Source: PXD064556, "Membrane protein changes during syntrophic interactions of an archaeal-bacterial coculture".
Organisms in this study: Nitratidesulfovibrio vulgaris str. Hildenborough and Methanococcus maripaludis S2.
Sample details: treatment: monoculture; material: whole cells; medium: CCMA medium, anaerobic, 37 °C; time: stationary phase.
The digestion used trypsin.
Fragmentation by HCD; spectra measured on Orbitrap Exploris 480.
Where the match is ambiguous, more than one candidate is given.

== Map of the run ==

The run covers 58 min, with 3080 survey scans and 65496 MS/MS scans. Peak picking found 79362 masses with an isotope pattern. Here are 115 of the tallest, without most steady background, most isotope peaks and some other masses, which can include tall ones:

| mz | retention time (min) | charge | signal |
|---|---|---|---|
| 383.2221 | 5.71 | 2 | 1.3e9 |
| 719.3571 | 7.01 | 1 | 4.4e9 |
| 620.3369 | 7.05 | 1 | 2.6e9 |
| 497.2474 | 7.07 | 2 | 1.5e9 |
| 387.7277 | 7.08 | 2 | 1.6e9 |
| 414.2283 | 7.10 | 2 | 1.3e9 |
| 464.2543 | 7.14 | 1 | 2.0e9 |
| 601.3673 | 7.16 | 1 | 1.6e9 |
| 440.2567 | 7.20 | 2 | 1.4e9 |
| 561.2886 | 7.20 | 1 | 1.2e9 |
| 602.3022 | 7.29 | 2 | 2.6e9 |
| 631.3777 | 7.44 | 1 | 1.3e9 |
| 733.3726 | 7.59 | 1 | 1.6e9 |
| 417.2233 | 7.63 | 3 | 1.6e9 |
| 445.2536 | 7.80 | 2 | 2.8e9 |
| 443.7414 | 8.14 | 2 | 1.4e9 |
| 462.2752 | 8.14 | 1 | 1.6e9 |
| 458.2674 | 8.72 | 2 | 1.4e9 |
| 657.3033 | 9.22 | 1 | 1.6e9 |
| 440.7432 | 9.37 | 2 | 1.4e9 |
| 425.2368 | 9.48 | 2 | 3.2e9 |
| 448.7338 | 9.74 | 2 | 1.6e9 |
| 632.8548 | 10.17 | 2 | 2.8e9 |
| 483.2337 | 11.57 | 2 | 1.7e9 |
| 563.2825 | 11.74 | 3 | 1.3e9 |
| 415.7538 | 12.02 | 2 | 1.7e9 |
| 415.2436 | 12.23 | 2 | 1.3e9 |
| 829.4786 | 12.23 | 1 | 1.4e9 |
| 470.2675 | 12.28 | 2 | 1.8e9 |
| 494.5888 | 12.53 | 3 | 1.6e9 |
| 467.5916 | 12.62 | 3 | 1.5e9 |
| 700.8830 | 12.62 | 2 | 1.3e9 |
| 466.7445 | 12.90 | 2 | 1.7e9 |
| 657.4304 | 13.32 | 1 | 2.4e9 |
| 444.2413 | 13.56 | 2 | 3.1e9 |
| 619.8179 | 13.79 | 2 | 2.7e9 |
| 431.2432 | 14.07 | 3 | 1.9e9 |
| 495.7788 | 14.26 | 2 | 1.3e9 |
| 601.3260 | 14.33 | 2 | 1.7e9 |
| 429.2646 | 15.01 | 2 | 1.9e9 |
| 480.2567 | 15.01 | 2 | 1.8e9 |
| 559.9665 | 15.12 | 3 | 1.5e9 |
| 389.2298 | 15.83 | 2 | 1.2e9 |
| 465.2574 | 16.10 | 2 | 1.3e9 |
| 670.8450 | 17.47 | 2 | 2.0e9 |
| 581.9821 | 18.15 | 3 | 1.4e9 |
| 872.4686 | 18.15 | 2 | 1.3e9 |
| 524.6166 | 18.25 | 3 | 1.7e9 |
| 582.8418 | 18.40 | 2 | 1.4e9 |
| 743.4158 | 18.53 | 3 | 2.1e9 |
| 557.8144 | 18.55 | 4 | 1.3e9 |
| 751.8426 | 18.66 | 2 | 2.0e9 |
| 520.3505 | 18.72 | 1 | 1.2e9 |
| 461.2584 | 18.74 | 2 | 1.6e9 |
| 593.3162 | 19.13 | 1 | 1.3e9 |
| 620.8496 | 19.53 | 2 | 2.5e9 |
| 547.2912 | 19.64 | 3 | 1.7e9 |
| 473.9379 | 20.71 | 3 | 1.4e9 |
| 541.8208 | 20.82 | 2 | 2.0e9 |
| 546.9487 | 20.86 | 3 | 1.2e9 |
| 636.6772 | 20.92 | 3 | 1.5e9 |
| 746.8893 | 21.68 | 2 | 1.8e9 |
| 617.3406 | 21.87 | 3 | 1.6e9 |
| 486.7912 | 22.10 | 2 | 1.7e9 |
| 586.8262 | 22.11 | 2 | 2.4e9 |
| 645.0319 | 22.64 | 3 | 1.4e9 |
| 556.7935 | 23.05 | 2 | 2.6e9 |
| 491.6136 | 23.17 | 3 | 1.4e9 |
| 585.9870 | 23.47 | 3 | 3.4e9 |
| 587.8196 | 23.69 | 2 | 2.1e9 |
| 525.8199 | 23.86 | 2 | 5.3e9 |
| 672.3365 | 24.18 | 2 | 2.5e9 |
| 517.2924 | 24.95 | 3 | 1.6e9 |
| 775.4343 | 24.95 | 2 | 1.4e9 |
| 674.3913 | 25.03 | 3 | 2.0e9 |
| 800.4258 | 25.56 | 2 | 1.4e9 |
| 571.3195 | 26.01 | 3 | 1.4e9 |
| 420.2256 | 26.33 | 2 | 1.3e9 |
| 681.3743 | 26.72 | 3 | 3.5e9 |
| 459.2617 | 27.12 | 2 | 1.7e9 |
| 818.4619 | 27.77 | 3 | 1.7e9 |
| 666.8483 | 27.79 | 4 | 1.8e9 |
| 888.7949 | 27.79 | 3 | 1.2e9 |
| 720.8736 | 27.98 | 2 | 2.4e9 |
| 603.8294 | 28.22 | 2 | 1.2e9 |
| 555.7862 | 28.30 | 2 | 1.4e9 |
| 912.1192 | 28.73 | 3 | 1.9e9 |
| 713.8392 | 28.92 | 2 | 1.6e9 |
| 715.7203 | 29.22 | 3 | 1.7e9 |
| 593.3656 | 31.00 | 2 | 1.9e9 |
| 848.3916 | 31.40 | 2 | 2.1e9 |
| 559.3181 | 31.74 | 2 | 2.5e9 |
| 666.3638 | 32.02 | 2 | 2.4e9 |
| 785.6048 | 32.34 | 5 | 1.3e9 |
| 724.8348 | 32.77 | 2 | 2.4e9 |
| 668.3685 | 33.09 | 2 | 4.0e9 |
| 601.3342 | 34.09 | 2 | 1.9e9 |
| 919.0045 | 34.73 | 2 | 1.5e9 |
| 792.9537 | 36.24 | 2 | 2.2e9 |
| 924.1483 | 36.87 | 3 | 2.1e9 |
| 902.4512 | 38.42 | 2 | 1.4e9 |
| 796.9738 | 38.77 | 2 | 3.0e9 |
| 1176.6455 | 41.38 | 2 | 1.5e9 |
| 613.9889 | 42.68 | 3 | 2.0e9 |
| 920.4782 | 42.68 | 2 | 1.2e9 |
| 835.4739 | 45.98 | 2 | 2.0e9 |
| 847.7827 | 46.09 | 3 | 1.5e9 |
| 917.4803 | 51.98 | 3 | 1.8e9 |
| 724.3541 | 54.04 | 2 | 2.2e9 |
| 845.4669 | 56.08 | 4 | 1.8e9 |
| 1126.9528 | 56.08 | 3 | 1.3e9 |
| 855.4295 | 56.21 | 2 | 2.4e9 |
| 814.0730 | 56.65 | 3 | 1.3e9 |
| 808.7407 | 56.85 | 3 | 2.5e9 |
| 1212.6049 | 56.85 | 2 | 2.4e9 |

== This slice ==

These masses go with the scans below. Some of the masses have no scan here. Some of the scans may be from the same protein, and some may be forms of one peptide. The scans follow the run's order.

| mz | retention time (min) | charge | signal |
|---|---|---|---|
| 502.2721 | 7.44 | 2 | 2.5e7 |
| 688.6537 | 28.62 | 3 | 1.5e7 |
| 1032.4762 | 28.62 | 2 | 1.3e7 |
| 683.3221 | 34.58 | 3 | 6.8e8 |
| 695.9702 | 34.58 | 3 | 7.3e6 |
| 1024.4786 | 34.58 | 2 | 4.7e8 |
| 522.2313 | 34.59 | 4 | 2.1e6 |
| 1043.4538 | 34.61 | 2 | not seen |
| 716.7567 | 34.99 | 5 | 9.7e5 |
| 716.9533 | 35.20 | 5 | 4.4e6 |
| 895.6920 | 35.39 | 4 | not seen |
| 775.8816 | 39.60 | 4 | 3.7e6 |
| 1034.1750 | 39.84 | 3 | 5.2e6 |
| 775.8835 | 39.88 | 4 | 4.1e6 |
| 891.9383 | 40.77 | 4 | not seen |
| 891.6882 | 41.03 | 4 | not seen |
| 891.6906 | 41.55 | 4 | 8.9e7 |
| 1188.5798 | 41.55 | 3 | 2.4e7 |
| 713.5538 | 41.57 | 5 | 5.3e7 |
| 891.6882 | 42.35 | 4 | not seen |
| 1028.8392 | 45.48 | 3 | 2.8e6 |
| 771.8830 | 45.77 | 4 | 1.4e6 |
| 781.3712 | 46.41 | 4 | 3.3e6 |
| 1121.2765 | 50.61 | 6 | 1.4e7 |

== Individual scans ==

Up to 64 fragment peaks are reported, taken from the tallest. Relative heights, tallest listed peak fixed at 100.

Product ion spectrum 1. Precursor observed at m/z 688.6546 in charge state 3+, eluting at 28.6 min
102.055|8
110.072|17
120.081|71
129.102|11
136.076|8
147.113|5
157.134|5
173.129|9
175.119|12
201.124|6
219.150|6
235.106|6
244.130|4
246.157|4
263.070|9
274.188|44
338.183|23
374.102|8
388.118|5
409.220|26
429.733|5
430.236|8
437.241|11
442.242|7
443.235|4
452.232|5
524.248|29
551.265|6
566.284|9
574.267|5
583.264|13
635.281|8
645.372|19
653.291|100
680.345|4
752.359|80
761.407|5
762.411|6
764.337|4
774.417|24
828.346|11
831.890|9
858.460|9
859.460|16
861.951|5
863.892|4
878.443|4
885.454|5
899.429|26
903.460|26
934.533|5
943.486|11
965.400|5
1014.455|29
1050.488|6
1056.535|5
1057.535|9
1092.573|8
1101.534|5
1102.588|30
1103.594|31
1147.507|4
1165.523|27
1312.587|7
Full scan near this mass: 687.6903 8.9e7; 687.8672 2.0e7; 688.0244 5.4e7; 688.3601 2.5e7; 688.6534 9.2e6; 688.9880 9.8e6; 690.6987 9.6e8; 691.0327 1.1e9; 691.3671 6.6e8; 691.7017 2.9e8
Ion assignments: imm(E) at 102.055; imm(H) at 110.072; imm(F) at 120.081; imm(Y) at 136.076; a2 at 173.129; y1 at 175.119; b2 at 201.124; int. YA at 235.106; y2 at 246.157; int. M(ox)D at 263.070; b3 at 338.183; y3 at 409.220; int. PPLE at 437.241; b8^2 at 452.232; y4 at 524.248; int. PPLEE at 566.284; b10^2 at 583.264; y5-H2O at 635.281; b6 at 645.372; y5 at 653.291; y6 at 752.359; b7 at 774.417; y14-CH4SO^2 at 831.890; y14^2 at 863.892; b8-H2O at 885.454; y7 at 899.429; b8 at 903.460; y8 at 1014.455; b9 at 1050.488; b10-H2O at 1147.507; b10 at 1165.523; b11 at 1312.587
Proposed sequence: TVHPPLEEM(ox)DFVEDYAR
How sure: 99%
Lower-ranked matches: n/a
Source protein: Methyl-coenzyme M reductase subunit gamma (mcrG, Q6LWZ6)

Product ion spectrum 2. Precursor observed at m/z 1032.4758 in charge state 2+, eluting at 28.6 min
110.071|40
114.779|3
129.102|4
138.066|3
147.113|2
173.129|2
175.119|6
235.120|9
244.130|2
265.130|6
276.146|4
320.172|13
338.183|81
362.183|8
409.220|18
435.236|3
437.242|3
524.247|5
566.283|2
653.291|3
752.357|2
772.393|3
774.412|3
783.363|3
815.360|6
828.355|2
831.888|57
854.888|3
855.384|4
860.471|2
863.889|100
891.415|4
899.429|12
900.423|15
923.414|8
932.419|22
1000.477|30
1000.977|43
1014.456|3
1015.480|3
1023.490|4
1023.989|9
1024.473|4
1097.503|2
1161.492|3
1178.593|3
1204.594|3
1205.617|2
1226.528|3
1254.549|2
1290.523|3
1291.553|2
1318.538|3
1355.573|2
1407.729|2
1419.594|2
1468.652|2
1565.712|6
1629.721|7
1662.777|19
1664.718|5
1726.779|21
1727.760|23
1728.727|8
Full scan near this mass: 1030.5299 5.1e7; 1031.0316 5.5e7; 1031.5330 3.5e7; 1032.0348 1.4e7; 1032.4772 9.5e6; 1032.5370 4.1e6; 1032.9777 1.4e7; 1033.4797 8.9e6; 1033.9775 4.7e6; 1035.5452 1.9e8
The same neutral mass as scan 1, at another charge and at about the same time. Recurring here: scan 1's y1, y3, y4, y5, y6, y7, y8 and y14^2.
Ion assignments: imm(H) at 110.071; a2 at 173.129; y1 at 175.119; int. HP at 235.120; b3-H2O at 320.172; b3 at 338.183; y3 at 409.220; b4 at 435.236; int. PPLE at 437.242; y4 at 524.247; int. PPLEE at 566.283; y5 at 653.291; y6 at 752.357; b7 at 774.412; y13-CH4SO^2 at 783.363; y13^2 at 815.360; y14-CH4SO^2 at 831.888; y14-H2O^2 at 854.888; y14-H2O^2 13C at 855.384; y14^2 at 863.889; y7 at 899.429; y15-CH4SO^2 at 900.423; y15-H2O^2 at 923.414; y15^2 at 932.419; parent-CH4SO^2 at 1000.477; parent-CH4SO^2 13C at 1000.977; y8 at 1014.456; y9 at 1161.492; y10-CH4SO at 1226.528; y10 at 1290.523; y11-CH4SO at 1355.573; y13-CH4SO at 1565.712; y13 at 1629.721; y14-CH4SO at 1662.777; y14 at 1726.779
Proposed sequence: TVHPPLEEM(ox)DFVEDYAR
How sure: 99%
Lower-ranked matches: n/a
Source protein: Methyl-coenzyme M reductase subunit gamma (mcrG, Q6LWZ6)

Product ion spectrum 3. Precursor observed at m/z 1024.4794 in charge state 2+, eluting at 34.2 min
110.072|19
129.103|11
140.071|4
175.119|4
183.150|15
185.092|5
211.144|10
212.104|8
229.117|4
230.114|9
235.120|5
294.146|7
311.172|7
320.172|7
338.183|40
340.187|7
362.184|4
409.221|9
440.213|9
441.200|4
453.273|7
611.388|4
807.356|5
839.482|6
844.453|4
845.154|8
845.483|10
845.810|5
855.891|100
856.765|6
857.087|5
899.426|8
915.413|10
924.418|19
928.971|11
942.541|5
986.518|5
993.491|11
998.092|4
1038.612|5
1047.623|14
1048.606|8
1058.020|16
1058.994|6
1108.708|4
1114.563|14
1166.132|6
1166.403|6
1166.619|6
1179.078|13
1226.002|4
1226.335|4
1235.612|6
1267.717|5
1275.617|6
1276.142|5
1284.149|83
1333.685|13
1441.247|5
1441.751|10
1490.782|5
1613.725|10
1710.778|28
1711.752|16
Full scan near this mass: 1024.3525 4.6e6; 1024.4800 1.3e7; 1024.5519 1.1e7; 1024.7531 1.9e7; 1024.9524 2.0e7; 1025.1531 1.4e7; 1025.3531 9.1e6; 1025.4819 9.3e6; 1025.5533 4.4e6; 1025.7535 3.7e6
Relative to scan 2, the neutral mass is about 15.99 Da lighter. Shared peaks include scan 2's b3, y1, y3 and y7. Moved by the same mass, divided by the ion's charge: scan 2's y13 to 1613.725, y13^2 to 807.356, y14 to 1710.778, y14^2 to 855.891, y15^2 to 924.418.
Ion assignments: imm(H) at 110.072; y1 at 175.119; b3-H2O at 320.172; b3 at 338.183; int. PLE at 340.187; y3 at 409.221; y13^2 at 807.356; y14^2 at 855.891; y7 at 899.426; y15-H2O^2 at 915.413; y15^2 at 924.418; y13 at 1613.725; y14 at 1710.778
Proposed sequence: TVHPPLEEMDFVEDYAR
How sure: 90%
Lower-ranked matches: n/a
Source protein: Methyl-coenzyme M reductase subunit gamma (mcrG, Q6LWZ6)

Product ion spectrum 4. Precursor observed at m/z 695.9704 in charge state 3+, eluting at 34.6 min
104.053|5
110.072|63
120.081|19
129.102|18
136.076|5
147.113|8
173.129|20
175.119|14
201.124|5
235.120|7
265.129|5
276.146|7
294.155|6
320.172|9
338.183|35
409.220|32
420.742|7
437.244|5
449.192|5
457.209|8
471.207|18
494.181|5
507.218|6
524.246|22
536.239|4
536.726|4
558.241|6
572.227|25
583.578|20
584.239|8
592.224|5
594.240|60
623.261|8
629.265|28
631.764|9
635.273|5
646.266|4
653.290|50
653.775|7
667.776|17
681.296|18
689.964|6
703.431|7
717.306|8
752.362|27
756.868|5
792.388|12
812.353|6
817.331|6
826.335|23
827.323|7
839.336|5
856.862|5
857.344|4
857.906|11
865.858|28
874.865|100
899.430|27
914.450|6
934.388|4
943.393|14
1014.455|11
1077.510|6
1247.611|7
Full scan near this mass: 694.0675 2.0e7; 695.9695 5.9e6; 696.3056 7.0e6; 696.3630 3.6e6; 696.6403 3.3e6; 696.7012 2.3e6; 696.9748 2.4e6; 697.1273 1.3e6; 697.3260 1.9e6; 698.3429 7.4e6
Compared with scan 3, this peptide measures about 37.95 Da heavier. Recurring here: that scan's b3, y1, y3 and y7. Moved by the same mass, divided by the ion's charge: scan 3's y13^2 to 826.335, y14^2 to 874.865, y15^2 to 943.393.
Ion assignments: imm(M) at 104.053; imm(H) at 110.072; imm(F) at 120.081; imm(Y) at 136.076; a2 at 173.129; y1 at 175.119; b2 at 201.124; int. HP at 235.120; b3-H2O at 320.172; b3 at 338.183; y3 at 409.220; b8^2 at 471.207; y4-NH3 at 507.218; y4 at 524.246; b9^2 at 536.726; y14^3 at 583.578; b10^2 at 594.240; y10-NH3^2 at 629.265; y5-H2O at 635.273; y5 at 653.290; b11^2 at 667.776; parent-H2O^3 at 689.964; b12^2 at 717.306; y6 at 752.362; y13-H2O^2 at 817.331; y13^2 at 826.335; b14^2 at 839.336; y14-H2O^2 at 865.858; y14^2 at 874.865; y7 at 899.430; y15-H2O^2 at 934.388; y15^2 at 943.393; y8 at 1014.455
Proposed sequence: TVHPPLEEMDFVEDYAR + a calcium ion in place of two protons (+37.947 Da) (site open)
How sure: 90%
Lower-ranked matches: n/a
Source protein: Methyl-coenzyme M reductase subunit gamma (mcrG, Q6LWZ6)

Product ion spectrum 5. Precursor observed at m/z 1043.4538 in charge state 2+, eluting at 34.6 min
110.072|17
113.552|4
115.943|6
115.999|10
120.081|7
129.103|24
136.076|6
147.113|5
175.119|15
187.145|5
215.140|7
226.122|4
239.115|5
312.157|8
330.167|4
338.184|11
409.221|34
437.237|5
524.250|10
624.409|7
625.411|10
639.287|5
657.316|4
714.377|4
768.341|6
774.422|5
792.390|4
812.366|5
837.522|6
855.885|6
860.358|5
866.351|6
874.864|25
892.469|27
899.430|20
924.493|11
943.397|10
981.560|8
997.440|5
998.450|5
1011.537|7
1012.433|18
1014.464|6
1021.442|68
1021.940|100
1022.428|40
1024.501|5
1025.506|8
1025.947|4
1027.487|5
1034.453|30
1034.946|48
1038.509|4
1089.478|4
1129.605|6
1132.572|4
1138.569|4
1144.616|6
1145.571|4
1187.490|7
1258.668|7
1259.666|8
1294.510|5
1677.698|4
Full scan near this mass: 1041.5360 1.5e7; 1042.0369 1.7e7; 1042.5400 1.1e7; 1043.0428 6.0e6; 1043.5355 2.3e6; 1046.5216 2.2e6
Same neutral mass as scan 4, at another charge and at about the same time. Shared peaks include scan 4's b3, y1, y3, y4, y7, y8, y14^2 and y15^2.
Ion assignments: imm(H) at 110.072; imm(F) at 120.081; imm(Y) at 136.076; y1 at 175.119; b3 at 338.184; y3 at 409.221; y4 at 524.250; b7 at 812.366; y14-NH3^2 at 866.351; y14^2 at 874.864; y7 at 899.430; y15^2 at 943.397; y8-NH3 at 997.440; y8-NH3 13C at 998.450; y8 at 1014.464; parent-H2O^2 at 1034.453; parent-NH3^2 at 1034.946; b10 at 1187.490; b14 at 1677.698
Proposed sequence: TVHPPLEEMDFVEDYAR with a calcium ion in place of two protons (+37.947 Da) (unlocalised)
How sure: 90%
Lower-ranked matches: n/a
Source protein: Methyl-coenzyme M reductase subunit gamma (mcrG, Q6LWZ6)

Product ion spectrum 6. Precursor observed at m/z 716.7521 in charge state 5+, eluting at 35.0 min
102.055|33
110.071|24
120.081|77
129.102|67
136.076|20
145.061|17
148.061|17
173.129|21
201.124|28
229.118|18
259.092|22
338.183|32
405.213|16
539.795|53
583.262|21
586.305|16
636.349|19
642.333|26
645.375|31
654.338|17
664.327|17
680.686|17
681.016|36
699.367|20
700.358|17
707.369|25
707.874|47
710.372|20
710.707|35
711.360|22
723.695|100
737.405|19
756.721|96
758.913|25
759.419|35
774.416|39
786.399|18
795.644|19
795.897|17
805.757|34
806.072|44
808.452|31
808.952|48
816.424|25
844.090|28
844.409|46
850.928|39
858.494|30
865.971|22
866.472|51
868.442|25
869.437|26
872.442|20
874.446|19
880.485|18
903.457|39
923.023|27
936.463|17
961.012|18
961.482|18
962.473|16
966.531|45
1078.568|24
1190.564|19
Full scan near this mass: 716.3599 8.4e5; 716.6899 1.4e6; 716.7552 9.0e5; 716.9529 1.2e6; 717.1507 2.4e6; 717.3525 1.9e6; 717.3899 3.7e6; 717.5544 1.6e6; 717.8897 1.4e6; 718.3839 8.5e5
Against scan 1, the neutral mass is about 1515.78 Da heavier. Shared peaks include that scan's b2, b3, b6, b7, b8 and b10^2.
Ion assignments: imm(E) at 102.055; imm(H) at 110.071; imm(F) at 120.081; imm(Y) at 136.076; a2 at 173.129; b2 at 201.124; b3 at 338.183; y10^2 at 539.795; b10^2 at 583.262; y17^3 at 642.333; b6 at 645.375; y18^3 at 680.686; y18^3 13C at 681.016; y19^3 at 723.695; y20^3 at 756.721; b7 at 774.416; y22^3 at 844.090; y8 at 868.442; b8 at 903.457; y10 at 1078.568
Proposed sequence: TVHPPLEEM(ox)DFVEDYARDLVEPLNGAKEGHR
How sure: 90%
Lower-ranked matches: n/a
Source protein: Methyl-coenzyme M reductase subunit gamma (mcrG, Q6LWZ6)

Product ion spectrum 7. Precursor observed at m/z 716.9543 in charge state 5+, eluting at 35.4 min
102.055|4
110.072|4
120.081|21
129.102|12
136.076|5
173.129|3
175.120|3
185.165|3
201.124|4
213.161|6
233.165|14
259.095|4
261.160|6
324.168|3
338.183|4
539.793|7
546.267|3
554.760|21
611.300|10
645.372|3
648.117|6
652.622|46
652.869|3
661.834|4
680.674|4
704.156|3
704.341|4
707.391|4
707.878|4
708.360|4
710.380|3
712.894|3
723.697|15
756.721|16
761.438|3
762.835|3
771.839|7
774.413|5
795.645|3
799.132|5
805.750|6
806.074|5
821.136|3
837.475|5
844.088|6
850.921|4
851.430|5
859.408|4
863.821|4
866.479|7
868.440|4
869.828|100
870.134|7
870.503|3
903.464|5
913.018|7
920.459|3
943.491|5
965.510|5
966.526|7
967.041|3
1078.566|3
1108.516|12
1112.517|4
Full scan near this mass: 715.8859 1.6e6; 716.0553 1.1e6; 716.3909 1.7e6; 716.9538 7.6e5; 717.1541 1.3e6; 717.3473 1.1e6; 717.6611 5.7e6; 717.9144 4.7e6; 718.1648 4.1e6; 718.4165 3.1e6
Ion assignments: imm(E) at 102.055; imm(H) at 110.072; imm(F) at 120.081; imm(Y) at 136.076; a2 at 173.129; y1 at 175.120; b2 at 201.124; b3 at 338.183; y10^2 at 539.793; b6 at 645.372; y18^3 at 680.674; y13^2 at 710.380; y19^3 at 723.697; y20^3 at 756.721; b7 at 774.413; y21^3 at 805.750; y22^3 at 844.088; y8 at 868.440; b8 at 903.464; y10 at 1078.566
Proposed sequence: TVHPPLEEM(ox)DFVEDYARDLVEPLNGAKEGHR isolated at M+1
How sure: 90%
Lower-ranked matches: n/a
Source protein: Methyl-coenzyme M reductase subunit gamma (mcrG, Q6LWZ6)

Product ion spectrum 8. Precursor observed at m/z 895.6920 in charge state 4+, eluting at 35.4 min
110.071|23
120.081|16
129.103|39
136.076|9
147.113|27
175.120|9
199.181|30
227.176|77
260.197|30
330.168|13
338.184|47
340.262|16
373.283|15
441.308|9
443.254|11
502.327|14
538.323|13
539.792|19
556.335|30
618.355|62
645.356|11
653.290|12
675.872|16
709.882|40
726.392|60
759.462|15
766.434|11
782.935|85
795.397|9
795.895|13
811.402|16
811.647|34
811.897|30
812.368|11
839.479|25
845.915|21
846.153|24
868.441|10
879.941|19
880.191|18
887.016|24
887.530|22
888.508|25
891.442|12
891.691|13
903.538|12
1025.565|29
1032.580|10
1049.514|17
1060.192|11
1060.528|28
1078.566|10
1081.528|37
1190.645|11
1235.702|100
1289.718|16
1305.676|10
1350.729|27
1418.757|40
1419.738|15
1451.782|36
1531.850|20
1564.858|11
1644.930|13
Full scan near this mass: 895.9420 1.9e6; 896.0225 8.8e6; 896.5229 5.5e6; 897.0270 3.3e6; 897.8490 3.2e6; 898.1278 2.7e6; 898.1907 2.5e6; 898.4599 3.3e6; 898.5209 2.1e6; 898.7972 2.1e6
The same neutral mass as scan 6, in a different charge state and at about the same time. Shared peaks include scan 6's b3, y8 and y10^2.
Ion assignments: imm(H) at 110.071; imm(F) at 120.081; imm(Y) at 136.076; y1 at 175.120; b3 at 338.184; y10^2 at 539.792; y8 at 868.441; y28^3 at 1081.528
Proposed sequence: TVHPPLEEM(ox)DFVEDYARDLVEPLNGAKEGHR
How sure: 60%
Lower-ranked matches: n/a
Source protein: Methyl-coenzyme M reductase subunit gamma (mcrG, Q6LWZ6), if the peptide is right
Looks chimeric with: ILITDPLHESAVEILK (2+), giving y1 at 147.113; b2 at 227.176; y2 at 260.197; b3 at 340.262; y3 at 373.283; b4 at 441.308; y4 at 502.327; b5 at 556.335; y7 at 759.462; y8 at 888.508; b8 at 903.538; y9 at 1025.565; b9 at 1032.580; b11 at 1190.645; y11 at 1235.702; b12 at 1289.718; y12 at 1350.729; b13 at 1418.757; y13 at 1451.782; b14 at 1531.850; y14 at 1564.858; b15 at 1644.930

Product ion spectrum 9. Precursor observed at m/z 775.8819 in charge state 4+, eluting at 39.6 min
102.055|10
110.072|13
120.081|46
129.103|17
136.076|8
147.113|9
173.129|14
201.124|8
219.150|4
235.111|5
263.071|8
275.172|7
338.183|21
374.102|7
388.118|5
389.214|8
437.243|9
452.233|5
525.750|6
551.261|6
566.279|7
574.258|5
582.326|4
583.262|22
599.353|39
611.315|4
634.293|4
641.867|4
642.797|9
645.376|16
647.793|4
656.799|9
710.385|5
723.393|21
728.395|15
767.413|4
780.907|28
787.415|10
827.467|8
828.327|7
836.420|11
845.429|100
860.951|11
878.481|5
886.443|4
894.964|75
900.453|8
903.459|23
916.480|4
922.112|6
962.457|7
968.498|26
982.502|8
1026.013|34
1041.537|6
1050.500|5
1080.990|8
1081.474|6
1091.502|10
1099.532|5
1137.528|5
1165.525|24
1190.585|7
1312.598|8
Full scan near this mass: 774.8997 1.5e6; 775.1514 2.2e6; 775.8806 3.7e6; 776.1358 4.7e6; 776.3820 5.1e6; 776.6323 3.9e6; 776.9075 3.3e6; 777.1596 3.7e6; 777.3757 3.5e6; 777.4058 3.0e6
Relative to scan 6, this peptide measures about 479.23 Da lighter. Recurring here: that scan's b2, b3, b6, b8 and b10^2. Shifted by that mass: scan 6's y8 to 389.214 (y4 here), y10 to 599.353 (y6 here).
Ion assignments: imm(E) at 102.055; imm(H) at 110.072; imm(F) at 120.081; y1-H2O at 129.103; imm(Y) at 136.076; y1 at 147.113; a2 at 173.129; b2 at 201.124; int. M(ox)D at 263.071; y3 at 275.172; b3 at 338.183; y4 at 389.214; int. PPLE at 437.243; b8^2 at 452.233; b9^2 at 525.750; b10-H2O^2 at 574.258; y6-NH3 at 582.326; b10^2 at 583.262; y6 at 599.353; y12^2 at 641.867; b6 at 645.376; b11-H2O^2 at 647.793; b11^2 at 656.799; y7-H2O at 710.385; y13^2 at 723.393; y7 at 728.395; y14^2 at 780.907; y8 at 827.467; y15-H2O^2 at 836.420; y15^2 at 845.429; y16-NH3^2 at 886.443; y16^2 at 894.964; b8 at 903.459; y17^2 at 968.498; y18^2 at 1026.013; b9 at 1050.500; b18^2 at 1080.990; y19^2 at 1099.532; b19^2 at 1137.528; b10 at 1165.525; b11 at 1312.598
Proposed sequence: TVHPPLEEM(ox)DFVEDYARDLVEPLNGAK
How sure: 99%
Lower-ranked matches: n/a
Source protein: Methyl-coenzyme M reductase subunit gamma (mcrG, Q6LWZ6)

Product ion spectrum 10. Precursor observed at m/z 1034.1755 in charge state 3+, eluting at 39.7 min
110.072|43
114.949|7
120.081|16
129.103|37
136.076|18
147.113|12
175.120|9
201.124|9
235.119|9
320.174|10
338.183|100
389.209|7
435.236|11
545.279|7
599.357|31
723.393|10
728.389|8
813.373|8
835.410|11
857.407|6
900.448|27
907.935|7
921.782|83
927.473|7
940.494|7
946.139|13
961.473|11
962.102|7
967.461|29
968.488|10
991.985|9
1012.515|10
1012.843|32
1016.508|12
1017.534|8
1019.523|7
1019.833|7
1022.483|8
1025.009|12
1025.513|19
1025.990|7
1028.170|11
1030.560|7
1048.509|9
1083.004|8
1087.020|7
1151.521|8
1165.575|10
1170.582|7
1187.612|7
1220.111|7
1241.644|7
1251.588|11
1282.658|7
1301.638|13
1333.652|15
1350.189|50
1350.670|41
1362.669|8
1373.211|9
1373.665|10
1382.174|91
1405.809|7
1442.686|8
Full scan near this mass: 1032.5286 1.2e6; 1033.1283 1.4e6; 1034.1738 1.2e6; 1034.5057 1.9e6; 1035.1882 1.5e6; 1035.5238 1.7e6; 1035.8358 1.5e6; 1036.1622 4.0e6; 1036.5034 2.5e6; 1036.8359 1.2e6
Same neutral mass as scan 9, in a different charge state and at about the same time. Shared peaks include that scan's b3, y1, y4, y6, y7, y13^2, y17^2 and y18^2.
Ion assignments: imm(H) at 110.072; imm(F) at 120.081; y1-H2O at 129.103; imm(Y) at 136.076; y1 at 147.113; b2 at 201.124; int. HP at 235.119; b3-H2O at 320.174; b3 at 338.183; y4 at 389.209; b4 at 435.236; y6 at 599.357; y13^2 at 723.393; y7 at 728.389; y24^3 at 921.782; y25^3 at 967.461; y17^2 at 968.488; parent-CH4SO^3 at 1012.843; y18^2 at 1025.990; parent-H2O^3 at 1028.170; b21^2 at 1251.588; y23-CH4SO^2 at 1301.638; y23^2 at 1333.652; y24-NH3^2 at 1373.665; y24^2 at 1382.174
Proposed sequence: TVHPPLEEM(ox)DFVEDYARDLVEPLNGAK
How sure: 90%
Lower-ranked matches: n/a
Source protein: Methyl-coenzyme M reductase subunit gamma (mcrG, Q6LWZ6)

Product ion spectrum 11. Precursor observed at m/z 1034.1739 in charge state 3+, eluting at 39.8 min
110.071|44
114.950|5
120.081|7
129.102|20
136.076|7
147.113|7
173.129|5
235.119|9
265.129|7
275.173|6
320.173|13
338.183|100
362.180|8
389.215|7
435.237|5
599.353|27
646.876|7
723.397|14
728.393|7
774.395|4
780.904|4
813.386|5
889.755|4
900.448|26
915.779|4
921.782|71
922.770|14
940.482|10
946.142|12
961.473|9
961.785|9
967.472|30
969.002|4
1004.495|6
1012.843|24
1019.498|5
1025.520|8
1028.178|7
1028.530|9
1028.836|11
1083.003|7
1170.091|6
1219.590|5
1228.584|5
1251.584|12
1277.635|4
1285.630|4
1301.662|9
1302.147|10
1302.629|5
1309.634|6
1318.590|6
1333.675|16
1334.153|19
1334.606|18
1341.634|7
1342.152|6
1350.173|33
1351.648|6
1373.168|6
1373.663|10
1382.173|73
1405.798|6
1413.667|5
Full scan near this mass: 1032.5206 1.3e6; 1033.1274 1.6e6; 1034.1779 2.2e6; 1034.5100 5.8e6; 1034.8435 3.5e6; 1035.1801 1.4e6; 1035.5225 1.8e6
Same neutral mass as scan 9, in a different charge state and at about the same time. Recurring here: scan 9's b3, y1, y3, y4, y6, y7, y13^2 and y14^2.
Ion assignments: imm(H) at 110.071; imm(F) at 120.081; y1-H2O at 129.102; imm(Y) at 136.076; y1 at 147.113; a2 at 173.129; int. HP at 235.119; y3 at 275.173; b3-H2O at 320.173; b3 at 338.183; y4 at 389.215; b4 at 435.237; y6 at 599.353; y13^2 at 723.397; y7 at 728.393; y14^2 at 780.904; y24^3 at 921.782; y25^3 at 967.472; parent-CH4SO^3 at 1012.843; parent-H2O^3 at 1028.178; y21^2 at 1228.584; b21^2 at 1251.584; y24-CH4SO^2 at 1350.173; y24-H2O^2 at 1373.168; y24-NH3^2 at 1373.663; y24^2 at 1382.173; b24^2 at 1413.667
Proposed sequence: TVHPPLEEM(ox)DFVEDYARDLVEPLNGAK
How sure: 90%
Lower-ranked matches: n/a
Source protein: Methyl-coenzyme M reductase subunit gamma (mcrG, Q6LWZ6)

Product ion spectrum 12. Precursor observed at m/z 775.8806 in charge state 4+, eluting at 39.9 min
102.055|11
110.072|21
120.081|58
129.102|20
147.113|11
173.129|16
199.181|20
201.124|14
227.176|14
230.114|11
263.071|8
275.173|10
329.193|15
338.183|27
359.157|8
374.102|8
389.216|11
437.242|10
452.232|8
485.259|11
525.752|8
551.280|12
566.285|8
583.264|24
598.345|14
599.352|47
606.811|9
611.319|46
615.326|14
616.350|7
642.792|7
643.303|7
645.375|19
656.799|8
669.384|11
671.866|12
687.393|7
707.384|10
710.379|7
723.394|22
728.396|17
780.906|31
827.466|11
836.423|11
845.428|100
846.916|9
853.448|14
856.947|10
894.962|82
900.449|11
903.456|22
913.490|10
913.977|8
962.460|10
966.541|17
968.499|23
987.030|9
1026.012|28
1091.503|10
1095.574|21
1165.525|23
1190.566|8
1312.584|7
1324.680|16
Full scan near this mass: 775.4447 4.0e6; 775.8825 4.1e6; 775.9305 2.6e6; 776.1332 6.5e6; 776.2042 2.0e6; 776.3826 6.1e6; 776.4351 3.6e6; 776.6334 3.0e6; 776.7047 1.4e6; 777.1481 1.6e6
Same precursor as scan 9 and at about the same time. Shared peaks include that scan's y7, y8, y13^2, y14^2, y15^2, y16^2, y17^2 and y18^2.
Ion assignments: imm(E) at 102.055; imm(H) at 110.072; imm(F) at 120.081; y1-H2O at 129.102; y1 at 147.113; a2 at 173.129; b2 at 201.124; int. M(ox)D at 263.071; y3 at 275.173; b3 at 338.183; y4 at 389.216; int. PPLE at 437.242; b8^2 at 452.232; b9^2 at 525.752; int. PPLEE at 566.285; b10^2 at 583.264; y6 at 599.352; b6 at 645.375; b11^2 at 656.799; y7-H2O at 710.379; y13^2 at 723.394; y7 at 728.396; y14^2 at 780.906; y8 at 827.466; y15-H2O^2 at 836.423; y15^2 at 845.428; y16^2 at 894.962; b8 at 903.456; y17^2 at 968.499; y18^2 at 1026.012; b10 at 1165.525; b11 at 1312.584
Proposed sequence: TVHPPLEEM(ox)DFVEDYARDLVEPLNGAK
How sure: 99%
Lower-ranked matches: n/a
Source protein: Methyl-coenzyme M reductase subunit gamma (mcrG, Q6LWZ6)
Looks chimeric with: LITQELEIPYFGK (2+), giving b2 at 227.176; y5 at 611.319; y7 at 853.448; y9 at 1095.574; y11 at 1324.680

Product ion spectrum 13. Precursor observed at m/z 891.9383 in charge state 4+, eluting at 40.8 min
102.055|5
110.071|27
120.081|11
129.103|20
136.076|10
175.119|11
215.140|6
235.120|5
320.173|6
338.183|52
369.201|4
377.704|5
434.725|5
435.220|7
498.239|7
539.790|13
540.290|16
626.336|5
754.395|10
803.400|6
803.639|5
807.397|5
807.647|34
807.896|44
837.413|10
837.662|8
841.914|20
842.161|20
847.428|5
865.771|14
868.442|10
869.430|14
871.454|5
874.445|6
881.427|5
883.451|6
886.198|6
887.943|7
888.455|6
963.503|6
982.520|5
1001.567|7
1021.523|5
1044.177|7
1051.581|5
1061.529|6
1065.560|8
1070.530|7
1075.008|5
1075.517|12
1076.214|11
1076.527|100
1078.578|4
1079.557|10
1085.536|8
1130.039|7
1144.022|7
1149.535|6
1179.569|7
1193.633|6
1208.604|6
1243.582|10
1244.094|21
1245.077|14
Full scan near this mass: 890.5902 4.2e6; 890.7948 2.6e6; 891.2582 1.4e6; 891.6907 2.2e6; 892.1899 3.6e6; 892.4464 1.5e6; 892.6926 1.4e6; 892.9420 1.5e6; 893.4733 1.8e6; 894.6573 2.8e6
Relative to scan 4, this peptide measures about 1478.83 Da heavier. The peaks in common include that scan's b3 and y1. Moved by the same mass, divided by the ion's charge: that scan's y14^3 to 1076.527 (y28^3 here).
Ion assignments: imm(E) at 102.055; imm(H) at 110.071; imm(F) at 120.081; imm(Y) at 136.076; y1 at 175.119; int. HP at 235.120; b3-H2O at 320.173; b3 at 338.183; y3 at 369.201; y7^2 at 377.704; y8^2 at 435.220; y4 at 498.239; y10^2 at 540.290; y5 at 626.336; y7 at 754.395; y28^4 at 807.647; y28^4 13C at 807.896; y29^4 at 841.914; y29^4 13C at 842.161; y8 at 869.430; y17^2 at 963.503; y9 at 982.520; y27^3 at 1044.177; y10-H2O at 1061.529; y28^3 at 1076.527; y10 at 1079.557; y19^2 at 1085.536; b10 at 1149.535; y11 at 1208.604; b21^2 at 1243.582; b21^2 13C at 1244.094
Proposed sequence: TVHPPLEEMDFVEDYARDLVEPLN(deam)GAKEGHR
How sure: 75%
Lower-ranked matches: n/a
Source protein: Methyl-coenzyme M reductase subunit gamma (mcrG, Q6LWZ6), if the peptide is right

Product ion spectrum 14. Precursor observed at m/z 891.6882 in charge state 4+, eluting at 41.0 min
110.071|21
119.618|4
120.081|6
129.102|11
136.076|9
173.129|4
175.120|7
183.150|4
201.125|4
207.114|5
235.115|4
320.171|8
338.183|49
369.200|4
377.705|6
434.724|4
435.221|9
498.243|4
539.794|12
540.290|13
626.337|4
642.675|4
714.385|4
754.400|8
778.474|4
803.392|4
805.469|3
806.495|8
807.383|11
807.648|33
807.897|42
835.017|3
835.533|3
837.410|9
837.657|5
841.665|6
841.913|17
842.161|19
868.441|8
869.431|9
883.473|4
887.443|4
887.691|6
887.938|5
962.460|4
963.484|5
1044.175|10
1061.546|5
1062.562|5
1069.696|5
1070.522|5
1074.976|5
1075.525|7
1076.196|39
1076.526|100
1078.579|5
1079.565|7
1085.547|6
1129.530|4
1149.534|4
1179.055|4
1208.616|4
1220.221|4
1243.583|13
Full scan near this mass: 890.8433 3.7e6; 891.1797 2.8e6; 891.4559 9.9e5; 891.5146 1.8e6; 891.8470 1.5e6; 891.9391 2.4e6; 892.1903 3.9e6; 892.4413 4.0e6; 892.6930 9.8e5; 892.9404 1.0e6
Against scan 6, the neutral mass is about 16.00 Da lighter. Shared peaks include scan 6's b2, b3, y8, y10 and y10^2.
Ion assignments: imm(H) at 110.071; imm(F) at 120.081; imm(Y) at 136.076; a2 at 173.129; y1 at 175.120; b2 at 201.125; b3-H2O at 320.171; b3 at 338.183; y3 at 369.200; y7^2 at 377.705; y8^2 at 434.724; y4 at 498.243; y10^2 at 539.794; y5 at 626.337; y7 at 754.400; y29^4 at 841.665; y29^4 13C at 841.913; y29^4 13C2 at 842.161; y8 at 868.441; y10-NH3 at 1061.546; y28^3 at 1076.196; y19-NH3^2 at 1076.526; y10 at 1078.579; b19^2 at 1129.530; b10 at 1149.534; b20^2 at 1179.055; b21^2 at 1243.583
Proposed sequence: TVHPPLEEMDFVEDYARDLVEPLNGAKEGHR
How sure: 90%
Lower-ranked matches: n/a
Source protein: Methyl-coenzyme M reductase subunit gamma (mcrG, Q6LWZ6)

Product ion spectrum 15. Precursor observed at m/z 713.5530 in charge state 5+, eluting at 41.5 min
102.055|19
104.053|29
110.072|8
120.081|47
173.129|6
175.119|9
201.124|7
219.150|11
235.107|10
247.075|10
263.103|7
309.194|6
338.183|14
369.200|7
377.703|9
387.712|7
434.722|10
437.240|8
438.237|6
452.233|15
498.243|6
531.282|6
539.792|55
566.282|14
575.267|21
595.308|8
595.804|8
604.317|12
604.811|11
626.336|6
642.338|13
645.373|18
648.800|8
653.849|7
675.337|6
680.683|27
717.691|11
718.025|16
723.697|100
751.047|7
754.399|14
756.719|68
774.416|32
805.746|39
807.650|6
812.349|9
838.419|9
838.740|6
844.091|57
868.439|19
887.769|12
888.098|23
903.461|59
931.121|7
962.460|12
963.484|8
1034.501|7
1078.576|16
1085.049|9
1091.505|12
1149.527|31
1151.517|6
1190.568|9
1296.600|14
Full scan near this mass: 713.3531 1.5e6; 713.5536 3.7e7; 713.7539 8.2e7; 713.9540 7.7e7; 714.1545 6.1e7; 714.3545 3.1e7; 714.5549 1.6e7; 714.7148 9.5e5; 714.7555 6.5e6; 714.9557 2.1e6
Same neutral mass as scan 14, in a different charge state and at about the same time. Shared peaks include scan 14's y4, y5, y7, y7^2, y8, y8^2, y10 and y10^2.
Ion assignments: imm(E) at 102.055; imm(M) at 104.053; imm(H) at 110.072; imm(F) at 120.081; a2 at 173.129; y1 at 175.119; b2 at 201.124; int. YA at 235.107; int. MD at 247.075; int. DF at 263.103; b3 at 338.183; y3 at 369.200; y7^2 at 377.703; b7^2 at 387.712; y8^2 at 434.722; int. PPLE at 437.240; b8^2 at 452.233; y4 at 498.243; y10-NH3^2 at 531.282; y10^2 at 539.792; int. PPLEE at 566.282; b10^2 at 575.267; y11-H2O^2 at 595.308; y11-NH3^2 at 595.804; y11^2 at 604.317; y5 at 626.336; y17^3 at 642.338; b6 at 645.373; b11^2 at 648.800; y12^2 at 653.849; y18^3 at 680.683; y19^3 at 723.697; y7 at 754.399; y20^3 at 756.719; b7 at 774.416; y21^3 at 805.746; y22^3 at 844.091; y8 at 868.439; y23^3 at 887.769; y23^3 13C at 888.098; b8 at 903.461; b9 at 1034.501; y10 at 1078.576; y19^2 at 1085.049; b10 at 1149.527; b11 at 1296.600
Proposed sequence: TVHPPLEEMDFVEDYARDLVEPLNGAKEGHR
How sure: 99%
Lower-ranked matches: n/a
Source protein: Methyl-coenzyme M reductase subunit gamma (mcrG, Q6LWZ6)

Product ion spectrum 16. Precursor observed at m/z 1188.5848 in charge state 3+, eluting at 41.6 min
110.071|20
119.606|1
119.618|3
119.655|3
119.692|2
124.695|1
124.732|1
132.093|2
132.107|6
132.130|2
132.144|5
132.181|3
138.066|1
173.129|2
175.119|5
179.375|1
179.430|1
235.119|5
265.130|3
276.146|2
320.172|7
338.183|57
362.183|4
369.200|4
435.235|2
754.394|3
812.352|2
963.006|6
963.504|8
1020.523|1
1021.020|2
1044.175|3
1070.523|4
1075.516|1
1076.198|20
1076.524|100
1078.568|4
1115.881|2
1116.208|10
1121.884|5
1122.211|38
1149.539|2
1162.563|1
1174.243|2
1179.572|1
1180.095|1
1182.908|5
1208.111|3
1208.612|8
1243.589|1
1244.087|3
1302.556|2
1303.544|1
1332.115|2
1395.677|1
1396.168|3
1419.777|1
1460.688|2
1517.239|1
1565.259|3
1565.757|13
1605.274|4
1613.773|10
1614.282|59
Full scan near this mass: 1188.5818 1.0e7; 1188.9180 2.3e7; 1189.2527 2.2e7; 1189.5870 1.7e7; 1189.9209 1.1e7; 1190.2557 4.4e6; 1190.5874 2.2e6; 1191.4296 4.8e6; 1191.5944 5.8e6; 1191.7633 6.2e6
The same neutral mass as scan 15, at another charge and at about the same time. The peaks in common include that scan's b3, b10, y1, y3, y7 and y10.
Ion assignments: imm(H) at 110.071; a2 at 173.129; y1 at 175.119; int. HP at 235.119; b3-H2O at 320.172; b3 at 338.183; y3 at 369.200; b4 at 435.235; y7 at 754.394; y17^2 at 963.006; y9-H2O at 963.504; y18^2 at 1020.523; y18^2 13C at 1021.020; y19-NH3^2 at 1076.524; y10 at 1078.568; y29^3 at 1121.884; b10 at 1149.539; parent-NH3^3 at 1182.908; y21^2 at 1208.111; y21^2 13C at 1208.612; b21^2 at 1243.589; b21^2 13C at 1244.087; b12 at 1395.677; y13 at 1419.777; b26-H2O^2 at 1460.688; y27^2 at 1565.259; y28-NH3^2 at 1605.274; y28^2 at 1613.773
Proposed sequence: TVHPPLEEMDFVEDYARDLVEPLNGAKEGHR
How sure: 90%
Lower-ranked matches: n/a
Source protein: Methyl-coenzyme M reductase subunit gamma (mcrG, Q6LWZ6)

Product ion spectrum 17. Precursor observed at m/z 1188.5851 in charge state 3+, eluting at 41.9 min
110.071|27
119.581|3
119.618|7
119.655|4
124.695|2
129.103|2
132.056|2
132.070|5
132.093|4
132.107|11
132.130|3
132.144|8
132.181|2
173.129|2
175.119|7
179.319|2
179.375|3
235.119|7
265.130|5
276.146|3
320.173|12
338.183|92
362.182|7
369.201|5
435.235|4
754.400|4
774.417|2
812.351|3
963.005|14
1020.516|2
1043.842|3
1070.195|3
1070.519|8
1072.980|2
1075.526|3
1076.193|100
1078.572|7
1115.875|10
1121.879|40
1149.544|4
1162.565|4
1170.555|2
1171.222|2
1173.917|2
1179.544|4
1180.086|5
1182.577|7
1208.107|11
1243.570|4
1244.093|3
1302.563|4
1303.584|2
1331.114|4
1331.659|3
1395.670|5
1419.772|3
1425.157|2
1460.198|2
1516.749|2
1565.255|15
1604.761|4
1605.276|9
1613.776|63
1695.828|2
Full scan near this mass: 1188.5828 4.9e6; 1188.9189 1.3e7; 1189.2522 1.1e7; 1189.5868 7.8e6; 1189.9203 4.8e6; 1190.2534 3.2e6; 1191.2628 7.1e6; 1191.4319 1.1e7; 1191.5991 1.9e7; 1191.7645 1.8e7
The same precursor as scan 16 and at about the same time. Recurring here: that scan's y10, y13, y17^2, y18^2, y21^2, y27^2, y28^2 and y29^3.
Ion assignments: imm(H) at 110.071; a2 at 173.129; y1 at 175.119; int. HP at 235.119; b3-H2O at 320.173; b3 at 338.183; y3 at 369.201; b4 at 435.235; y7 at 754.400; b7 at 774.417; y17^2 at 963.005; y18^2 at 1020.516; b18^2 at 1072.980; y28^3 at 1076.193; y10 at 1078.572; y29^3 at 1121.879; b10 at 1149.544; b20-NH3^2 at 1170.555; parent-H2O^3 at 1182.577; y21^2 at 1208.107; b21^2 at 1243.570; b12 at 1395.670; y13 at 1419.772; b25-H2O^2 at 1425.157; y25^2 at 1460.198; y26^2 at 1516.749; y27^2 at 1565.255; y28-H2O^2 at 1604.761; y28-NH3^2 at 1605.276; y28^2 at 1613.776
Proposed sequence: TVHPPLEEMDFVEDYARDLVEPLNGAKEGHR
How sure: 99%
Lower-ranked matches: n/a
Source protein: Methyl-coenzyme M reductase subunit gamma (mcrG, Q6LWZ6)

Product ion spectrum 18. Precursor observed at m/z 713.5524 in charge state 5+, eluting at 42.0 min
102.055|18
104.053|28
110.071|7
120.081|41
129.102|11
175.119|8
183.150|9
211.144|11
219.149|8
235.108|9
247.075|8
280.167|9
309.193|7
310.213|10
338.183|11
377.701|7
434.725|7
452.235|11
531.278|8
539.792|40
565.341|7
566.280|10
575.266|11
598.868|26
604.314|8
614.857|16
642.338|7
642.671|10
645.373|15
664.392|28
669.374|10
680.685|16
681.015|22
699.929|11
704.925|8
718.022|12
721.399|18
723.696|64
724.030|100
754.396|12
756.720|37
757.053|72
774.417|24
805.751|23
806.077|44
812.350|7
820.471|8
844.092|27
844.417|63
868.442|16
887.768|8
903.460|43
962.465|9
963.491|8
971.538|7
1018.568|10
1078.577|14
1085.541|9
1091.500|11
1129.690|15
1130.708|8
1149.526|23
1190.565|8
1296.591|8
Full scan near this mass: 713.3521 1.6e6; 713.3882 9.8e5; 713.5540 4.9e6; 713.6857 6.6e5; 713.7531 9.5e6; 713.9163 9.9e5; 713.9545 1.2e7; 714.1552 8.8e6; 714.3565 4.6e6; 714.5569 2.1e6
The same neutral mass as scan 14, in a different charge state. The peaks in common include that scan's b10, y1, y7, y7^2, y8, y8^2, y10 and y10^2.
Ion assignments: imm(E) at 102.055; imm(M) at 104.053; imm(H) at 110.071; imm(F) at 120.081; y1 at 175.119; int. PL-CO at 183.150; int. PL at 211.144; int. YA at 235.108; int. MD at 247.075; b3 at 338.183; y7^2 at 377.701; y8^2 at 434.725; b8^2 at 452.235; y10-NH3^2 at 531.278; y10^2 at 539.792; int. PPLEE at 566.280; b10^2 at 575.266; y11^2 at 604.314; y17^3 at 642.338; y17^3 13C at 642.671; b6 at 645.373; y18^3 at 680.685; y18^3 13C at 681.015; y19^3 at 723.696; y19^3 13C at 724.030; y7 at 754.396; y20^3 at 756.720; y20^3 13C at 757.053; b7 at 774.417; y22^3 at 844.092; y8 at 868.442; y23^3 at 887.768; b8 at 903.460; y10 at 1078.577; b10 at 1149.526; b11 at 1296.591
Proposed sequence: TVHPPLEEMDFVEDYARDLVEPLNGAKEGHR
How sure: 99%
Lower-ranked matches: n/a
Source protein: Methyl-coenzyme M reductase subunit gamma (mcrG, Q6LWZ6)

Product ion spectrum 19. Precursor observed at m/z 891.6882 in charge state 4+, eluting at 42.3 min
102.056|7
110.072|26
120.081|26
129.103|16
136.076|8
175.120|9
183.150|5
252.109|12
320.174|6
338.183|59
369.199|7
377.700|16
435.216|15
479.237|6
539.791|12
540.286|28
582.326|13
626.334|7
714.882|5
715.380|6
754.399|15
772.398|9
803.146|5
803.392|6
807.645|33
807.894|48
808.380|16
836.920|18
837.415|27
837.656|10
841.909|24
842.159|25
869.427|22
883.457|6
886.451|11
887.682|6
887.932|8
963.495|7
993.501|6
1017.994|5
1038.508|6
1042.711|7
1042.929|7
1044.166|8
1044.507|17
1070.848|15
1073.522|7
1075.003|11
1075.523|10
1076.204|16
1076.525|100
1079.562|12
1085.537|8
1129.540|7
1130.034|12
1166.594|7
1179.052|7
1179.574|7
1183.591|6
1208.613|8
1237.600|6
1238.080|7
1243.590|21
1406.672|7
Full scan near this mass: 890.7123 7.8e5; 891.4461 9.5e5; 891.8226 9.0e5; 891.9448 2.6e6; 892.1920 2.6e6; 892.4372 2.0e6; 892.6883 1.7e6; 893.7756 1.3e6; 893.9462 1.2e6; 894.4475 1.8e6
Same precursor as scan 14. Recurring here: that scan's b21^2, y1, y3, y5, y7, y7^2, y10^2 and y28^3.
Ion assignments: imm(E) at 102.056; imm(H) at 110.072; imm(F) at 120.081; imm(Y) at 136.076; y1 at 175.120; b3-H2O at 320.174; b3 at 338.183; y3 at 369.199; y7^2 at 377.700; y10^2 at 539.791; y5 at 626.334; y7 at 754.399; y9-H2O at 963.495; y28^3 at 1076.204; y19-NH3^2 at 1076.525; b19^2 at 1129.540; b19^2 13C at 1130.034; b20^2 at 1179.052; b21^2 at 1243.590
Proposed sequence: TVHPPLEEMDFVEDYARDLVEPLNGAKEGHR
How sure: 90%
Lower-ranked matches: n/a
Source protein: Methyl-coenzyme M reductase subunit gamma (mcrG, Q6LWZ6)

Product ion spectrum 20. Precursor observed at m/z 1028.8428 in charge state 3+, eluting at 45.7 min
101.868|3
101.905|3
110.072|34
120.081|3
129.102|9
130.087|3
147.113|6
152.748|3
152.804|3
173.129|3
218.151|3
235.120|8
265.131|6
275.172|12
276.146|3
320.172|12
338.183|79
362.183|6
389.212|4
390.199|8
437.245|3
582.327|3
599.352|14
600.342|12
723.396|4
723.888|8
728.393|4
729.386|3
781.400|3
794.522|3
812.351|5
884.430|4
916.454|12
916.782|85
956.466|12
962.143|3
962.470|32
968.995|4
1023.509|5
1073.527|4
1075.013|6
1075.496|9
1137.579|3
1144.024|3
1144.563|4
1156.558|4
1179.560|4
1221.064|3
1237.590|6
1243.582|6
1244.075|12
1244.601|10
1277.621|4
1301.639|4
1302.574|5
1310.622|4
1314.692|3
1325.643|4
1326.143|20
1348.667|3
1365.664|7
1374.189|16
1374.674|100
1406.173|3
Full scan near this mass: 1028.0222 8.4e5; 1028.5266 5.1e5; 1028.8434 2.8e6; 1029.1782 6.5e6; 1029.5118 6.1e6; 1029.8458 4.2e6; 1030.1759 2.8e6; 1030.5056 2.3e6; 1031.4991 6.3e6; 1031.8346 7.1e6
Relative to scan 12, the neutral mass is about 15.99 Da lighter. The peaks in common include scan 12's b3, y1, y3, y4, y6, y7 and y13^2.
Ion assignments: imm(H) at 110.072; imm(F) at 120.081; y1-H2O at 129.102; y1-NH3 at 130.087; y1 at 147.113; a2 at 173.129; y2 at 218.151; y3 at 275.172; b3-H2O at 320.172; b3 at 338.183; y4 at 389.212; y6-NH3 at 582.327; y6 at 599.352; y13^2 at 723.396; y7 at 728.393; y24^3 at 916.454; b21^2 at 1243.582; b21^2 13C at 1244.075; y23^2 at 1325.643; b23^2 at 1348.667; y24-NH3^2 at 1365.664; y24^2 at 1374.189
Proposed sequence: TVHPPLEEMDFVEDYARDLVEPLNGAK
How sure: 90%
Lower-ranked matches: n/a
Source protein: Methyl-coenzyme M reductase subunit gamma (mcrG, Q6LWZ6)

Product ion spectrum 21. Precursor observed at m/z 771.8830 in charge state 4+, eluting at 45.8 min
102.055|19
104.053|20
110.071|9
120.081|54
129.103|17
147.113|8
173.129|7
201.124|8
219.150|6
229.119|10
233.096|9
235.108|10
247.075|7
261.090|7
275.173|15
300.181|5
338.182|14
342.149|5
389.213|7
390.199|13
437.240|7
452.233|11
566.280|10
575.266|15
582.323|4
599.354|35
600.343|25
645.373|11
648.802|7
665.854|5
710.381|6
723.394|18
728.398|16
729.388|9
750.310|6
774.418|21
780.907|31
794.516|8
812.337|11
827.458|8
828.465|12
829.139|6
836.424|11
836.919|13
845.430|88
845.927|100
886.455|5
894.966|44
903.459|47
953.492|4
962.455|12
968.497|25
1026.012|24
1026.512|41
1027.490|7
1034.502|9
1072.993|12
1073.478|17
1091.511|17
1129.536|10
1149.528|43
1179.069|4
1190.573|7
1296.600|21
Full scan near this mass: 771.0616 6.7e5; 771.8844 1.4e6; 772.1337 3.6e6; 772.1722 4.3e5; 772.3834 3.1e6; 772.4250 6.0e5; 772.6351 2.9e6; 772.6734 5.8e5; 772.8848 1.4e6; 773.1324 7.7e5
The same neutral mass as scan 20, in a different charge state and at about the same time. Shared peaks include scan 20's b3, y1, y3, y4, y6, y7 and y13^2.
Ion assignments: imm(E) at 102.055; imm(M) at 104.053; imm(H) at 110.071; imm(F) at 120.081; y1-H2O at 129.103; y1 at 147.113; a2 at 173.129; b2 at 201.124; int. VE at 229.119; int. EM-CO at 233.096; int. YA at 235.108; int. MD at 247.075; int. EM at 261.090; y3 at 275.173; y6^2 at 300.181; b3 at 338.182; y4 at 389.213; int. PPLE at 437.240; b8^2 at 452.233; int. PPLEE at 566.280; b10^2 at 575.266; y6-NH3 at 582.323; y6 at 599.354; b6 at 645.373; b11^2 at 648.802; y7-H2O at 710.381; y13^2 at 723.394; y7 at 728.398; b7 at 774.418; y14^2 at 780.907; y8 at 827.458; y15-H2O^2 at 836.424; y15-NH3^2 at 836.919; y15^2 at 845.430; y15^2 13C at 845.927; y16-NH3^2 at 886.455; y16^2 at 894.966; b8 at 903.459; y17^2 at 968.497; y18^2 at 1026.012; y18^2 13C at 1026.512; b9 at 1034.502; b18^2 at 1072.993; b19^2 at 1129.536; b10 at 1149.528; b20^2 at 1179.069; b11 at 1296.600
Proposed sequence: TVHPPLEEMDFVEDYARDLVEPLNGAK
How sure: 99%
Lower-ranked matches: n/a
Source protein: Methyl-coenzyme M reductase subunit gamma (mcrG, Q6LWZ6)

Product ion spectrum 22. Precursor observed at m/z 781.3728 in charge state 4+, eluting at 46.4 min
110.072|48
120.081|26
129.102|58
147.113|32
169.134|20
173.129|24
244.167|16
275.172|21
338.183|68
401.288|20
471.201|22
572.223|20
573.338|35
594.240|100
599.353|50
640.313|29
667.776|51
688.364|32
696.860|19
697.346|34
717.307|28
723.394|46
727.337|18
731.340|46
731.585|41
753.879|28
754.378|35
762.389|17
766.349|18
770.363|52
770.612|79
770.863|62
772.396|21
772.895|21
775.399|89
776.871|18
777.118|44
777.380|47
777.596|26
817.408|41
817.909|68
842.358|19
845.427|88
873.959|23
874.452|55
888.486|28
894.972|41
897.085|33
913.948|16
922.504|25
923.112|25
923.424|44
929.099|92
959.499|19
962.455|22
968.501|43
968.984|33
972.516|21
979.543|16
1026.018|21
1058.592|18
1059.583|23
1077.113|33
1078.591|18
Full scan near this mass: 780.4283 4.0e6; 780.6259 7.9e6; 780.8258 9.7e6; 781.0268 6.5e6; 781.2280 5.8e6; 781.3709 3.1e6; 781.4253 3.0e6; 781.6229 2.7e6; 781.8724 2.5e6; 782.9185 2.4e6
Ion assignments: imm(H) at 110.072; imm(F) at 120.081; y1-H2O at 129.102; y1 at 147.113; a2 at 173.129; y3 at 275.172; b3 at 338.183; b10^2 at 594.240; y6 at 599.353; b11^2 at 667.776; b12^2 at 717.307; y13^2 at 723.394; y25^4 at 731.340; y25^4 13C at 731.585; y14-NH3^2 at 772.396; y14-NH3^2 13C at 772.895; parent-H2O^4 at 776.871; parent-NH3^4 at 777.118; y15^2 at 845.427; y24^3 at 929.099; y17-H2O^2 at 959.499; y17^2 at 968.501; y18^2 at 1026.018
Proposed sequence: TVHPPLEEMDFVEDYARDLVEPLNGAK plus a potassium ion in place of a proton (+37.956 Da), site not determined
How sure: 40%
Lower-ranked matches: n/a
Source protein: Methyl-coenzyme M reductase subunit gamma (mcrG, Q6LWZ6), if the peptide is right

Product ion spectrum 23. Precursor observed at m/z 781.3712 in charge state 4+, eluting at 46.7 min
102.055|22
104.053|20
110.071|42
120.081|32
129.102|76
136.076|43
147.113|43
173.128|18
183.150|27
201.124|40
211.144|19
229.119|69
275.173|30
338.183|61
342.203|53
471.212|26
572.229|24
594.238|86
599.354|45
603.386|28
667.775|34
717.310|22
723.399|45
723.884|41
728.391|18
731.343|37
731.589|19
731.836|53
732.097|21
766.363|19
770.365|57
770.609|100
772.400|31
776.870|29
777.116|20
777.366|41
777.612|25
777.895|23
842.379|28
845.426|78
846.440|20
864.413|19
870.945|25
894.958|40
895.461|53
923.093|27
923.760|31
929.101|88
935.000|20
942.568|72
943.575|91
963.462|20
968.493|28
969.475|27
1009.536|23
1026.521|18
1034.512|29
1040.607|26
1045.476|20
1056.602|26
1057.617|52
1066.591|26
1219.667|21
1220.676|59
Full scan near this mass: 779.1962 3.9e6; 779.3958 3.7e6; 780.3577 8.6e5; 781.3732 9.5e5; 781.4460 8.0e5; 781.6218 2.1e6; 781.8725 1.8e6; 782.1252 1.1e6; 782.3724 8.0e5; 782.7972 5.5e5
Ion assignments: imm(E) at 102.055; imm(M) at 104.053; imm(H) at 110.071; imm(F) at 120.081; y1-H2O at 129.102; imm(Y) at 136.076; y1 at 147.113; a2 at 173.128; b2 at 201.124; y3 at 275.173; b3 at 338.183; int. LVE at 342.203; b8^2 at 471.212; b10^2 at 594.238; y6 at 599.354; b11^2 at 667.775; b12^2 at 717.310; y13^2 at 723.399; y7 at 728.391; y25^4 at 731.343; y25^4 13C at 731.589; y25^4 13C2 at 731.836; y14-NH3^2 at 772.400; parent-H2O^4 at 776.870; parent-NH3^4 at 777.116; parent-NH3^4 13C at 777.366; parent-NH3^4 13C2 at 777.612; y15^2 at 845.426; y16^2 at 894.958; y16^2 13C at 895.461; y24^3 at 929.101; y17^2 at 968.493
Proposed sequence: TVHPPLEEMDFVEDYARDLVEPLNGAK, carrying a calcium ion in place of two protons (+37.947 Da) at an undetermined site
How sure: 40%
Lower-ranked matches: n/a
Source protein: Methyl-coenzyme M reductase subunit gamma (mcrG, Q6LWZ6), if the peptide is right

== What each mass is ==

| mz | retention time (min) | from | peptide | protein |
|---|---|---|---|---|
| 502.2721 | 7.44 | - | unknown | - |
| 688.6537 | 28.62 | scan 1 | TVHPPLEEM(ox)DFVEDYAR | mcrG |
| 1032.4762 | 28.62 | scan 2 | TVHPPLEEM(ox)DFVEDYAR | mcrG |
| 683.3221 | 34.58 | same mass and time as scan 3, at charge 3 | TVHPPLEEMDFVEDYAR | mcrG |
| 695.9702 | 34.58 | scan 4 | TVHPPLEEMDFVEDYAR, carrying a calcium ion in place of two protons (+37.947 Da) at an undetermined site | mcrG |
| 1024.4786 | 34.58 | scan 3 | TVHPPLEEMDFVEDYAR | mcrG |
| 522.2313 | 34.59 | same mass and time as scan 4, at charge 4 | TVHPPLEEMDFVEDYAR and a calcium ion in place of two protons (+37.947 Da), position not fixed by the fragments | mcrG |
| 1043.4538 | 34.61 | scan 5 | TVHPPLEEMDFVEDYAR with a calcium ion in place of two protons (+37.947 Da) (unlocalised) | mcrG |
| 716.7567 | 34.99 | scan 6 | TVHPPLEEM(ox)DFVEDYARDLVEPLNGAKEGHR | mcrG |
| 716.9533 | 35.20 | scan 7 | TVHPPLEEM(ox)DFVEDYARDLVEPLNGAKEGHR isolated at M+1 | mcrG |
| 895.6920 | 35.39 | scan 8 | TVHPPLEEM(ox)DFVEDYARDLVEPLNGAKEGHR (uncertain) | mcrG, if the peptide is right |
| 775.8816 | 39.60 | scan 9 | TVHPPLEEM(ox)DFVEDYARDLVEPLNGAK | mcrG |
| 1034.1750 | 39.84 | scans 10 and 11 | TVHPPLEEM(ox)DFVEDYARDLVEPLNGAK | mcrG |
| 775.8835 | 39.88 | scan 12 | TVHPPLEEM(ox)DFVEDYARDLVEPLNGAK | mcrG |
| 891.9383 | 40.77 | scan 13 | TVHPPLEEMDFVEDYARDLVEPLN(deam)GAKEGHR (uncertain) | mcrG, if the peptide is right |
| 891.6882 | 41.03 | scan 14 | TVHPPLEEMDFVEDYARDLVEPLNGAKEGHR | mcrG |
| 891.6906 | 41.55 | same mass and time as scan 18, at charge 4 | TVHPPLEEMDFVEDYARDLVEPLNGAKEGHR | mcrG |
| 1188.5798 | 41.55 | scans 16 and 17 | TVHPPLEEMDFVEDYARDLVEPLNGAKEGHR | mcrG |
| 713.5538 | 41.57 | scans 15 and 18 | TVHPPLEEMDFVEDYARDLVEPLNGAKEGHR | mcrG |
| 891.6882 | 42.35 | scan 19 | TVHPPLEEMDFVEDYARDLVEPLNGAKEGHR | mcrG |
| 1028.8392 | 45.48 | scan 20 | TVHPPLEEMDFVEDYARDLVEPLNGAK | mcrG |
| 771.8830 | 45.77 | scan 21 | TVHPPLEEMDFVEDYARDLVEPLNGAK | mcrG |
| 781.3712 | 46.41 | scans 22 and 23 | TVHPPLEEMDFVEDYARDLVEPLNGAK and a calcium ion in place of two protons (+37.947 Da), position not fixed by the fragments (only a guess) | mcrG, if the peptide is right |
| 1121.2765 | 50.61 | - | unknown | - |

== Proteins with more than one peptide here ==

- Scans 1, 2, 3, 4, 5, 6, 7, 9, 10, 11, 12, 14, 15, 16, 17, 18, 19, 20 and 21: 3 peptides of Methyl-coenzyme M reductase subunit gamma (mcrG, Q6LWZ6). These scans cover residues 54-84 of its 260 residues. Scans 8, 13, 22 and 23 may belong here too.